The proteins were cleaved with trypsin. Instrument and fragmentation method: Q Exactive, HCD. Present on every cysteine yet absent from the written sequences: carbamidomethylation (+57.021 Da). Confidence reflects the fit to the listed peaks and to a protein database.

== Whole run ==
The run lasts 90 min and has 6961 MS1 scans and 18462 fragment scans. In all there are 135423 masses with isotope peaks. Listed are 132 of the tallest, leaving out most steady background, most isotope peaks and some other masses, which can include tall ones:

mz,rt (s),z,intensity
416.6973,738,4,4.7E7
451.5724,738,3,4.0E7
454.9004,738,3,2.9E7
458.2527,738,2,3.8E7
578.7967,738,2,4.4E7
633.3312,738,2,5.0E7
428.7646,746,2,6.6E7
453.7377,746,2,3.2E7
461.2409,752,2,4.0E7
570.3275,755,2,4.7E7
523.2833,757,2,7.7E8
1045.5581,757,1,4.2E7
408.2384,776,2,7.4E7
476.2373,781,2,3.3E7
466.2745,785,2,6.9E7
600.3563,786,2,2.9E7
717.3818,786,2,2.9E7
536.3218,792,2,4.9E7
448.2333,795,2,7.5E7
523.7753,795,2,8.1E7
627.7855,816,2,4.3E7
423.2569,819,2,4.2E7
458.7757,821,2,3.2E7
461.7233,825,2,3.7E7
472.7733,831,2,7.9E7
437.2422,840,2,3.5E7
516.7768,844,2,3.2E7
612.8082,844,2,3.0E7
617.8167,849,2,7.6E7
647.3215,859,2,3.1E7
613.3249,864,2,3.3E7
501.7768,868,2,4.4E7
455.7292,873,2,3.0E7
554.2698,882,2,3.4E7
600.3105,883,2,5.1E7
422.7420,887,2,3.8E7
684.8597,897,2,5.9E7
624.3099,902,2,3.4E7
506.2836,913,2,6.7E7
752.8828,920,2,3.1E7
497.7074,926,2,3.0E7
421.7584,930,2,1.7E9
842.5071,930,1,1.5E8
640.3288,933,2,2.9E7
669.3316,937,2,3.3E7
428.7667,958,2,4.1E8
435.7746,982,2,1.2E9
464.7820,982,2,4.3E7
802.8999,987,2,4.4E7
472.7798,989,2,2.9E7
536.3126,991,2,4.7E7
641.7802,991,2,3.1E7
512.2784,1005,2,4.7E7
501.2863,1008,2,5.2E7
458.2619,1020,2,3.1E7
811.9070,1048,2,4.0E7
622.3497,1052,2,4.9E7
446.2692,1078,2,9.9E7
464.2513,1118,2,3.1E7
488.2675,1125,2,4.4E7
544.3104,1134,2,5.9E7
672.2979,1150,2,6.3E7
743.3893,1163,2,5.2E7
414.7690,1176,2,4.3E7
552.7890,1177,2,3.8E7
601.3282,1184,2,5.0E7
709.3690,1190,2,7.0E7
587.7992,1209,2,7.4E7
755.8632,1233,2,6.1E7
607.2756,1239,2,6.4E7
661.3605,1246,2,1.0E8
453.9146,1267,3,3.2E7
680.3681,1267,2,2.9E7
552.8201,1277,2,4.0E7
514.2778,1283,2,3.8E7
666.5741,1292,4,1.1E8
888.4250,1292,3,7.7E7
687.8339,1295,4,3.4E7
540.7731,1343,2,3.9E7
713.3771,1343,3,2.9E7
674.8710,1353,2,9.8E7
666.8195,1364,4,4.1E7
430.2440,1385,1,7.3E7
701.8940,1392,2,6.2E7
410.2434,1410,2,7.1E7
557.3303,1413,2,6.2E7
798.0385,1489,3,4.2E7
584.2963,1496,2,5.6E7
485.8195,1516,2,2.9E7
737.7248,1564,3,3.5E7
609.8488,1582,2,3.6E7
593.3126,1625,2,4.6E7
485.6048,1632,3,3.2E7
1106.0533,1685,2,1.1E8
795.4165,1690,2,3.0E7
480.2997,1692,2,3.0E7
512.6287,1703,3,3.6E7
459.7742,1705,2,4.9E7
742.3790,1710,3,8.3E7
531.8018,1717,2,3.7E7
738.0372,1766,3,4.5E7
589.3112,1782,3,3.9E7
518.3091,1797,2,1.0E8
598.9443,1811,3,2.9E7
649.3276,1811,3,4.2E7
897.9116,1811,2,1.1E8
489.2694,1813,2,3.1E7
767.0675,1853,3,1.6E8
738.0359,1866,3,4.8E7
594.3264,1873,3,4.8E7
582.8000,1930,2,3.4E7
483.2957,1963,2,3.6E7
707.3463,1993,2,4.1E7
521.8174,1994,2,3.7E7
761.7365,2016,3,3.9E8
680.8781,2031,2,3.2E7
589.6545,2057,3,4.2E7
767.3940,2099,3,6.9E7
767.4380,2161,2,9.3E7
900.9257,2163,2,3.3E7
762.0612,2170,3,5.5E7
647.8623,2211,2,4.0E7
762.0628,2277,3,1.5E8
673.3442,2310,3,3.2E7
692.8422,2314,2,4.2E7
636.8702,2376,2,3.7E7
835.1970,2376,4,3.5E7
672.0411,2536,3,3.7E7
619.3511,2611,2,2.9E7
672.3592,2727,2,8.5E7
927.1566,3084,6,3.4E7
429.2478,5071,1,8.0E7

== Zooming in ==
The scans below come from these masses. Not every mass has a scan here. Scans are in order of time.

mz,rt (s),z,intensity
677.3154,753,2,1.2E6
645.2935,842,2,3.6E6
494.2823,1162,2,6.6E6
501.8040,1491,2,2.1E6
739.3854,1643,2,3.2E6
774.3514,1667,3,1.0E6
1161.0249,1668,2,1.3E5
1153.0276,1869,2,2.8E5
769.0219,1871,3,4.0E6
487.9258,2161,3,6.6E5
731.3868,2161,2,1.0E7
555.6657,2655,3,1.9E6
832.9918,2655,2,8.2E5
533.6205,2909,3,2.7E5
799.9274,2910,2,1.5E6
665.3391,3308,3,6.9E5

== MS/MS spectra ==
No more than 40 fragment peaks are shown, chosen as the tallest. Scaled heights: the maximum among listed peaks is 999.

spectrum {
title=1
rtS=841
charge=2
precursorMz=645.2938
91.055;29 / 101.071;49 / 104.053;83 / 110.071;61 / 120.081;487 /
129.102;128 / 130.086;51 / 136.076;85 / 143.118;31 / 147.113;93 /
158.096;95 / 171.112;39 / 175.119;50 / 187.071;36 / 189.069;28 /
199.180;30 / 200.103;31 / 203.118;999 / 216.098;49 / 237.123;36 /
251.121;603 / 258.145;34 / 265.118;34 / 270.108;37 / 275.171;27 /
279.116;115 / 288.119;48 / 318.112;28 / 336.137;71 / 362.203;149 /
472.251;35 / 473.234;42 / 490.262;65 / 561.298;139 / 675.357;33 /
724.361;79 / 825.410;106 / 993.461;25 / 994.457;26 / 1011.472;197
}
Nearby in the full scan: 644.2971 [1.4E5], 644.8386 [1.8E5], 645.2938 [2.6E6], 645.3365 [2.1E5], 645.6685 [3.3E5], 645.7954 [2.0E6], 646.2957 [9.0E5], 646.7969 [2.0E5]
Explained peaks: 147.113 is y1 +K, 275.171 is y2 +Q, 362.203 is y3 +S, 490.262 is y4 +Q, 561.298 is y5 +A, 724.361 is y6 +Y, 825.410 is y7 +T, 1011.472 is y9 +GE, 279.116 is b2 +FM, 336.137 is b3 +G, 129.102 is y1-H2O, 130.086 is y1-NH3, 258.145 is y2-NH3, 472.251 is y4-H2O, 473.234 is y4-NH3, 993.461 is y9-H2O, 251.121 is a2, 187.071 is int. GE, 189.069 is int. MG, 200.103 is int. AQ, 216.098 is int. QS, 237.123 is int. TY-CO, 265.118 is int. TY, 270.108 is int. GET-H2O, 288.119 is int. GET, 318.112 is int. MGE, 101.071 is Q immonium, 104.053 is M immonium, 120.081 is F immonium, 136.076 is Y immonium, 994.457 is y9-H2O M+1
Sequence: FMGETYAQSQK
P(correct): 99%
Close rivals: nothing close

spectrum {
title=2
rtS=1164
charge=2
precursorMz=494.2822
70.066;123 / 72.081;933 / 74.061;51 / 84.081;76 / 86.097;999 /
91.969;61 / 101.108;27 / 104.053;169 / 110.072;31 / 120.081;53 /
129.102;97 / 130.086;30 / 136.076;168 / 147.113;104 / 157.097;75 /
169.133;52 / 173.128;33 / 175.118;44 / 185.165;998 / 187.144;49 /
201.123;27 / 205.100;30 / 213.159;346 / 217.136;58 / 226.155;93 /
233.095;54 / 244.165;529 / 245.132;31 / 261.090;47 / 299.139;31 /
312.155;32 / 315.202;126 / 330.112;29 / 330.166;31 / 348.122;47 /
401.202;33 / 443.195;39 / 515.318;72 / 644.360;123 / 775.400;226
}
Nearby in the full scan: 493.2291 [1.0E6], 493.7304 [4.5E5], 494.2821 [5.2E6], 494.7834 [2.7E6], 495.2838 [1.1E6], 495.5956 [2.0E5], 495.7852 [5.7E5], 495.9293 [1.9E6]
Explained peaks: 147.113 is y1 +K, 244.165 is y2 +P, 315.202 is y3 +A, 515.318 is y5 +SL, 644.360 is y6 +E, 775.400 is y7 +M, 213.159 is b2 +VL, 129.102 is y1-H2O, 130.086 is y1-NH3, 226.155 is y2-H2O, 185.165 is a2, 173.128 is int. SL-CO, 201.123 is int. SL, 217.136 is int. LM-CO, 233.095 is int. ME-CO, 245.132 is int. LM, 261.090 is int. ME, 312.155 is int. ESL-H2O, 330.112 is int. MES-H2O, 330.166 is int. ESL, 348.122 is int. MES, 401.202 is int. ESLA, 70.066 is P immonium, 72.081 is V immonium, 84.081 is K-NH3 immonium, 86.097 is L/I immonium, 101.108 is K immonium, 104.053 is M immonium
Sequence: VLMESLAPK
P(correct): 99%
Close rivals: nothing close

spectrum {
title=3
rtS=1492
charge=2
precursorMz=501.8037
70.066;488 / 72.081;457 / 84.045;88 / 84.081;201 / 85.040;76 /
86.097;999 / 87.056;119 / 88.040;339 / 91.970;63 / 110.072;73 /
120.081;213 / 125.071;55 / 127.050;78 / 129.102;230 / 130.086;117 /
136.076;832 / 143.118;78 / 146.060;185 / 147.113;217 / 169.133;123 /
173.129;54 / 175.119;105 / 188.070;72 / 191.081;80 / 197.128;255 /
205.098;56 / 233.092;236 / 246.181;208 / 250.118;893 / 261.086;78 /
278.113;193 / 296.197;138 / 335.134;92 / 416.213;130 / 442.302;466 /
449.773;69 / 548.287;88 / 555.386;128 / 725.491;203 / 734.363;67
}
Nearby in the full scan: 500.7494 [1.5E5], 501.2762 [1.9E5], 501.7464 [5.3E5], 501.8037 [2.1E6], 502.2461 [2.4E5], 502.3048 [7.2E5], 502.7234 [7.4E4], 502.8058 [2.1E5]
Explained peaks: 147.113 is y1 +K, 246.181 is y2 +V, 442.302 is y4 +PV, 555.386 is y5 +L, 725.491 is y7 +GI, 278.113 is b2 +NY, 335.134 is b3 +G, 129.102 is y1-H2O, 130.086 is y1-NH3, 261.086 is b2-NH3, 87.056 is a1, 250.118 is a2, 169.133 is int. PV-CO, 197.128 is int. PV, 296.197 is int. PVV, 70.066 is P immonium, 72.081 is V immonium, 84.081 is K-NH3 immonium, 86.097 is L/I immonium, 136.076 is Y immonium
Sequence: NYGILPVVK
P(correct): 99%
Close rivals: nothing close

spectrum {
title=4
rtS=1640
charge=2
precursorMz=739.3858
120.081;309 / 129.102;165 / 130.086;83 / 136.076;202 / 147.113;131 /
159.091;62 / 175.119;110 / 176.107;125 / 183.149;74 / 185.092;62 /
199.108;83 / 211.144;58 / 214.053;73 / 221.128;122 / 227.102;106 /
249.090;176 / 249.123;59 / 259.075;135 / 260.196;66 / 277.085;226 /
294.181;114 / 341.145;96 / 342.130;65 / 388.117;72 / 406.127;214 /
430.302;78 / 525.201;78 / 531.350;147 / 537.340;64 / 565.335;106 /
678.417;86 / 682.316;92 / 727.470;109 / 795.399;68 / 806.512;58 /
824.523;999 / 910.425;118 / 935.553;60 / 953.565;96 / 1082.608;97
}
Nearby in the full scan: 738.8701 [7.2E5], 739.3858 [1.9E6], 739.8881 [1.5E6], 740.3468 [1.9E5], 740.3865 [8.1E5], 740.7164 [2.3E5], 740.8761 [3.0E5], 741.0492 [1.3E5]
Explained peaks: 147.113 is y1 +K, 260.196 is y2 +L, 430.302 is y4 +GL, 531.350 is y5 +T, 727.470 is y7 +PV, 824.523 is y8 +P, 953.565 is y9 +E, 1082.608 is y10 +E, 249.123 is b2 +FT, 525.201 is b4 +M[Oxidation]E, 129.102 is y1-H2O, 130.086 is y1-NH3, 806.512 is y8-H2O, 935.553 is y9-H2O, 221.128 is a2, 199.108 is int. EP-CO, 227.102 is int. EP, 249.090 is int. TM[Oxidation], 259.075 is int. M[Oxidation]E-H2O, 277.085 is int. M[Oxidation]E, 294.181 is int. PPV, 388.117 is int. M[Oxidation]EE-H2O, 406.127 is int. M[Oxidation]EE, 565.335 is int. PPVTGL, 120.081 is F immonium
Sequence: FTM[Oxidation]EEPPVTGLLK
P(correct): 99%
Close rivals: nothing close

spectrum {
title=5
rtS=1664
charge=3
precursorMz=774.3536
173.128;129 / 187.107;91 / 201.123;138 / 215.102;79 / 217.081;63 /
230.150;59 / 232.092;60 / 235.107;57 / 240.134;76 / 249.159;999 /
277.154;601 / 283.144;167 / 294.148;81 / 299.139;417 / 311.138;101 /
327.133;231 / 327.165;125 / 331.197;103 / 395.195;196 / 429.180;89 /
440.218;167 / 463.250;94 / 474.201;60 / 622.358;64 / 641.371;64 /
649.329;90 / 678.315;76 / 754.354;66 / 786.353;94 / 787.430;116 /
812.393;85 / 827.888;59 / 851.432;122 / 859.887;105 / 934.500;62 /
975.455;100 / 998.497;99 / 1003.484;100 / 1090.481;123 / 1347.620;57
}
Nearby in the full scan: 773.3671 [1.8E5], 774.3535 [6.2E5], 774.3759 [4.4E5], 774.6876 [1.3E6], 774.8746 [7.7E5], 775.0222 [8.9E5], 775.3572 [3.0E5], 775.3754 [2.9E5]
Explained peaks: 294.148 is y2 +M[Oxidation]K, 395.195 is y3 +T, 622.358 is y5 +KV, 851.432 is y8 +GGD, 998.497 is y9 +F, 678.315 is y13++, 786.353 is y15++ +SE, 859.887 is y16++ +F, 277.154 is b2 +YL, 440.218 is b3 +Y, 230.150 is y2-CH4SO, 331.197 is y3-CH4SO, 787.430 is y8-CH4SO, 934.500 is y9-CH4SO, 754.354 is y15-CH4SO++, 827.888 is y16-CH4SO++, 249.159 is a2, 173.128 is int. VT-CO, 201.123 is int. VT, 217.081 is int. SE, 235.107 is int. FS, 283.144 is int. YF-CO, 299.139 is int. YY-CO, 311.138 is int. YF, 327.133 is int. YY, 474.201 is int. YYF
Sequence: YLYYFSEGNDAFGGDKVTM[Oxidation]K
P(correct): 99%
Close rivals: nothing close

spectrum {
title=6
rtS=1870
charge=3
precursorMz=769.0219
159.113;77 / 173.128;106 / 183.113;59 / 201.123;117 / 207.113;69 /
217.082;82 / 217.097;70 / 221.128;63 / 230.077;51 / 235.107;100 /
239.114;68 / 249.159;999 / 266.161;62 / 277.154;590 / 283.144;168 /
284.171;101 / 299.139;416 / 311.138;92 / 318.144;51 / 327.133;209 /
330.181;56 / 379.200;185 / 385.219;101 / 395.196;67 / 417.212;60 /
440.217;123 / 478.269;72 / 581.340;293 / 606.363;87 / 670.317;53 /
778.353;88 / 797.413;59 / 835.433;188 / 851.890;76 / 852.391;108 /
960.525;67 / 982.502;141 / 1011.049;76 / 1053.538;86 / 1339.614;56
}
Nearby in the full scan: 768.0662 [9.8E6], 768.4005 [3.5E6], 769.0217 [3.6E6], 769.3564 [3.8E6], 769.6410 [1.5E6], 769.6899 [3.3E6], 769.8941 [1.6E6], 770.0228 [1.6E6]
Compared with scan 5, the neutral mass is about 16.00 Da lighter. The peaks in common include scan 5's b2 and b3. Moved by the same mass, divided by the ion's charge: scan 5's y3 to 379.200, y5 to 606.363, y8 to 835.433, y9 to 982.502, y13++ to 670.317.
Explained peaks: 379.200 is y3 +TMK, 478.269 is y4 +V, 606.363 is y5 +K, 835.433 is y8 +GGD, 982.502 is y9 +F, 1053.538 is y10 +A, 670.317 is y13++ +GND, 778.353 is y15++ +SE, 851.890 is y16++ +F, 277.154 is b2 +YL, 440.217 is b3 +Y, 249.159 is a2, 173.128 is int. VT-CO, 183.113 is int. VT-H2O, 201.123 is int. VT, 207.113 is int. FS-CO, 217.082 is int. SE, 217.097 is int. FS-H2O, 230.077 is int. ND, 235.107 is int. FS, 283.144 is int. YF-CO, 299.139 is int. YY-CO, 311.138 is int. YF, 327.133 is int. YY, 852.391 is y16++ M+1
Sequence: YLYYFSEGNDAFGGDKVTMK
P(correct): 99%
Close rivals: nothing close

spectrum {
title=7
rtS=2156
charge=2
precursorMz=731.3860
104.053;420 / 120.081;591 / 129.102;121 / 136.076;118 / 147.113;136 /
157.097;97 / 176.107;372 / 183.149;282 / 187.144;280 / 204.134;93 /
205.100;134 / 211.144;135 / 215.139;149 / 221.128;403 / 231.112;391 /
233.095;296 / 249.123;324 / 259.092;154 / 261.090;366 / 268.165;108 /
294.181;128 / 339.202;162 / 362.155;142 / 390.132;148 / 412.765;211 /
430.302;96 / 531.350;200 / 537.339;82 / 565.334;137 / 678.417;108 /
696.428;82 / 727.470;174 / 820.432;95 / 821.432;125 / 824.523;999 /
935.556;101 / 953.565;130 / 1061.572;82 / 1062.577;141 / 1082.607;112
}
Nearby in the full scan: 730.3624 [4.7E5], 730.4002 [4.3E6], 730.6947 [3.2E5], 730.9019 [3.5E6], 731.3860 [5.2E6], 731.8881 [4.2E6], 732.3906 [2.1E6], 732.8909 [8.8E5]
Against scan 4, this peptide measures about 16.00 Da lighter. The peaks in common include that scan's b2, y1, y4, y5, y7, y8, y9 and y10.
Explained peaks: 147.113 is y1 +K, 430.302 is y4 +GLL, 531.350 is y5 +T, 727.470 is y7 +PV, 824.523 is y8 +P, 412.765 is y8++, 953.565 is y9 +E, 1082.607 is y10 +E, 249.123 is b2 +FT, 129.102 is y1-H2O, 935.556 is y9-H2O, 231.112 is b2-H2O, 362.155 is b3-H2O, 221.128 is a2, 205.100 is int. TM-CO, 233.095 is int. TM, 259.092 is int. EE, 261.090 is int. ME, 294.181 is int. PPV, 390.132 is int. MEE, 565.334 is int. PPVTGL, 104.053 is M immonium, 120.081 is F immonium
Sequence: FTMEEPPVTGLLK
P(correct): 99%
Close rivals: nothing close

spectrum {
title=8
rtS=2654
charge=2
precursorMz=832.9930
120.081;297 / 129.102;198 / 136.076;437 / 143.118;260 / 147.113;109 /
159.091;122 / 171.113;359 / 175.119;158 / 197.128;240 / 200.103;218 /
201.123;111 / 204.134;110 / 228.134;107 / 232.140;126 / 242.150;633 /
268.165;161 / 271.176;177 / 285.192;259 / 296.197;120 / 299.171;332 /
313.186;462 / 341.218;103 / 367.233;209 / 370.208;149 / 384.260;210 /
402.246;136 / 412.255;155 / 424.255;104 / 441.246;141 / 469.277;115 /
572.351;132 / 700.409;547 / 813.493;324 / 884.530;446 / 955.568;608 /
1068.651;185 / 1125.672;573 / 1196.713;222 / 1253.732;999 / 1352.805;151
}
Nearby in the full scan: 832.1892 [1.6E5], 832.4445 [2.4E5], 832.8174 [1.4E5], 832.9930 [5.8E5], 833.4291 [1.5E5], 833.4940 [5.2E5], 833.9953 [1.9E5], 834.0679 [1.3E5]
Explained peaks: 175.119 is y1 +R, 232.140 is y2 +G, 402.246 is y4 +GI, 572.351 is y6 +GI, 700.409 is y8 +GA, 813.493 is y9 +I, 884.530 is y10 +A, 955.568 is y11 +A, 1068.651 is y12 +L, 1125.672 is y13 +G, 1196.713 is y14 +A, 1253.732 is y15 +G, 1352.805 is y16 +V, 171.113 is b2 +LG, 242.150 is b3 +A, 313.186 is b4 +A, 412.255 is b5 +V, 469.277 is b6 +G, 143.118 is a2, 285.192 is a4, 384.260 is a5, 200.103 is int. GAA, 228.134 is int. AVG, 299.171 is int. GAAV, 341.218 is int. GIGI
Sequence: LGAAVGAGLAAIGAGIGIGR
P(correct): 99%
Close rivals: nothing close

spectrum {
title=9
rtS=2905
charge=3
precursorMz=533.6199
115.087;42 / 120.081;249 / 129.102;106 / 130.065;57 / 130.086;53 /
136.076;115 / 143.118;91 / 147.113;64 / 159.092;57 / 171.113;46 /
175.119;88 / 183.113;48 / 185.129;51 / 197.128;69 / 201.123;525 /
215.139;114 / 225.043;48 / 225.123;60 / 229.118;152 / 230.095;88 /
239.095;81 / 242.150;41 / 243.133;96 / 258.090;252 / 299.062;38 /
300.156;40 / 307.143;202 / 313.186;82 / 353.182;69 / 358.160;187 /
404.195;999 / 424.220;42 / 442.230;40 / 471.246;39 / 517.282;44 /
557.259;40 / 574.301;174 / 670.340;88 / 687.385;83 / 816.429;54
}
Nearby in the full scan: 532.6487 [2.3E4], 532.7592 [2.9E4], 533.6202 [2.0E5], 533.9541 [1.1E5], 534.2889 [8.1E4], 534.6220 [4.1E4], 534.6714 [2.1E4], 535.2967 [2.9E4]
Explained peaks: 147.113 is y1 +K, 307.143 is y2 +C, 404.195 is y3 +P, 517.282 is y4 +I, 574.301 is y5 +G, 687.385 is y6 +L, 816.429 is y7 +E, 229.118 is b2 +DL, 358.160 is b3 +E, 471.246 is b4 +I, 670.340 is b6 +QA, 129.102 is y1-H2O, 130.086 is y1-NH3, 201.123 is a2, 143.118 is int. LG-CO, 171.113 is int. LG, 185.129 is int. AL, 215.139 is int. LE-CO, 225.123 is int. LE-H2O, 230.095 is int. PC-CO, 242.150 is int. IQ, 243.133 is int. LE, 258.090 is int. PC, 300.156 is int. ELG, 313.186 is int. IQA, 442.230 is int. EIQA
Sequence: DLEIQALELGIPCK
P(correct): 99%
Close rivals: nothing close

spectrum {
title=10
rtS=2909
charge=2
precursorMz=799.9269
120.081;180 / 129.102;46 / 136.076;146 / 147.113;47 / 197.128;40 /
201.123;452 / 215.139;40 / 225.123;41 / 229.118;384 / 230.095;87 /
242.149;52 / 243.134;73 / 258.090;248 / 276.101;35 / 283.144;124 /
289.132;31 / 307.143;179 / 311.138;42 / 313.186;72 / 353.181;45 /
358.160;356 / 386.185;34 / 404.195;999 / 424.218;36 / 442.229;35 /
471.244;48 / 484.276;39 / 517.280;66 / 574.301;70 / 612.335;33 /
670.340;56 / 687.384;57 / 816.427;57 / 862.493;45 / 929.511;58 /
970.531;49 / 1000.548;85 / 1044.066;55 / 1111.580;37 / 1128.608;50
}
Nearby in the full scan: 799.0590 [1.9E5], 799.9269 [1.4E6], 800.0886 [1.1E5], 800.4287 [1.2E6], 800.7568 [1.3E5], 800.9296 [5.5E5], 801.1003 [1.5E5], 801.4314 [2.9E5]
Same neutral mass as scan 9, in a different charge state and at about the same time. Recurring here: that scan's b6, y1, y2, y3, y4, y5, y6 and y7.
Explained peaks: 147.113 is y1 +K, 307.143 is y2 +C, 404.195 is y3 +P, 517.280 is y4 +I, 574.301 is y5 +G, 687.384 is y6 +L, 816.427 is y7 +E, 929.511 is y8 +L, 1000.548 is y9 +A, 1128.608 is y10 +Q, 229.118 is b2 +DL, 358.160 is b3 +E, 471.244 is b4 +I, 670.340 is b6 +QA, 129.102 is y1-H2O, 289.132 is y2-H2O, 386.185 is y3-H2O, 1111.580 is y10-NH3, 201.123 is a2, 215.139 is int. LE-CO, 225.123 is int. LE-H2O, 230.095 is int. PC-CO, 242.149 is int. IQ, 243.134 is int. LE, 258.090 is int. PC, 313.186 is int. IQA, 442.229 is int. EIQA, 484.276 is int. LEIQ
Sequence: DLEIQALELGIPCK
P(correct): 99%
Close rivals: nothing close

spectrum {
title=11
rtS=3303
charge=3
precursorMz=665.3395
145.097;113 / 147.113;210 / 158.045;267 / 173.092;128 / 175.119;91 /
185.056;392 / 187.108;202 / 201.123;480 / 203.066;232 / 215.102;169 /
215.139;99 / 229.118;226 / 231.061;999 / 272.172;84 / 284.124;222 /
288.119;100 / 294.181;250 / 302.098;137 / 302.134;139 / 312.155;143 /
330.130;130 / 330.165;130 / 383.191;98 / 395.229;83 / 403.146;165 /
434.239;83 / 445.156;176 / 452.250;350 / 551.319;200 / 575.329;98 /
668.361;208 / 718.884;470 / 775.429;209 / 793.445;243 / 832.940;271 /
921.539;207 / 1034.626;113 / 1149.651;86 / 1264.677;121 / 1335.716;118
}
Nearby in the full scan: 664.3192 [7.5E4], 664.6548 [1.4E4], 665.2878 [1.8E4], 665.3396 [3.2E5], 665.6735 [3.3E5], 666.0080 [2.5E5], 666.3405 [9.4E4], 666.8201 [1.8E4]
Explained peaks: 147.113 is y1 +K, 294.181 is y2 +F, 395.229 is y3 +T, 452.250 is y4 +G, 551.319 is y5 +V, 793.445 is y7 +EL, 921.539 is y8 +K, 1034.626 is y9 +L, 1149.651 is y10 +D, 575.329 is y10++, 1264.677 is y11 +D, 1335.716 is y12 +A, 668.361 is y12++, 718.884 is y13++ +T, 775.429 is y14++ +L, 832.940 is y15++ +D, 231.061 is b2 +N[Deamidated]D, 330.130 is b3 +V, 445.156 is b4 +D, 434.239 is y4-H2O, 203.066 is a2, 302.134 is a3, 145.097 is int. TA-CO, 173.092 is int. TA, 187.108 is int. DV-CO, 201.123 is int. DL-CO, 215.102 is int. DV, 215.139 is int. LT, 229.118 is int. DL, 288.119 is int. TAD, 302.098 is int. ADD, 312.155 is int. DLT-H2O, 330.165 is int. DLT, 403.146 is int. TADD
Sequence: N[Deamidated]DVDLTADDLKELVGTFK
P(correct): 98%
Close rivals: nothing close

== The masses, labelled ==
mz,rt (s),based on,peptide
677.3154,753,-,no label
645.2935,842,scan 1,FMGETYAQSQK
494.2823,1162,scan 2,VLMESLAPK
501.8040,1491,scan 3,NYGILPVVK
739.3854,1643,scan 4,FTM[Oxidation]EEPPVTGLLK
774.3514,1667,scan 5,YLYYFSEGNDAFGGDKVTM[Oxidation]K
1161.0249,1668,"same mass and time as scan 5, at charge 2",YLYYFSEGNDAFGGDKVTM[Oxidation]K
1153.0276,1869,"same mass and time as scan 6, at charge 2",YLYYFSEGNDAFGGDKVTMK
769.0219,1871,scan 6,YLYYFSEGNDAFGGDKVTMK
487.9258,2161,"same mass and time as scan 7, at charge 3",FTMEEPPVTGLLK
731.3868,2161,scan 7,FTMEEPPVTGLLK
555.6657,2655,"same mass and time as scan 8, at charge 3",LGAAVGAGLAAIGAGIGIGR
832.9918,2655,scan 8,LGAAVGAGLAAIGAGIGIGR
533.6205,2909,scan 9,DLEIQALELGIPCK
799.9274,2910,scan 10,DLEIQALELGIPCK
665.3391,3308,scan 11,N[Deamidated]DVDLTADDLKELVGTFK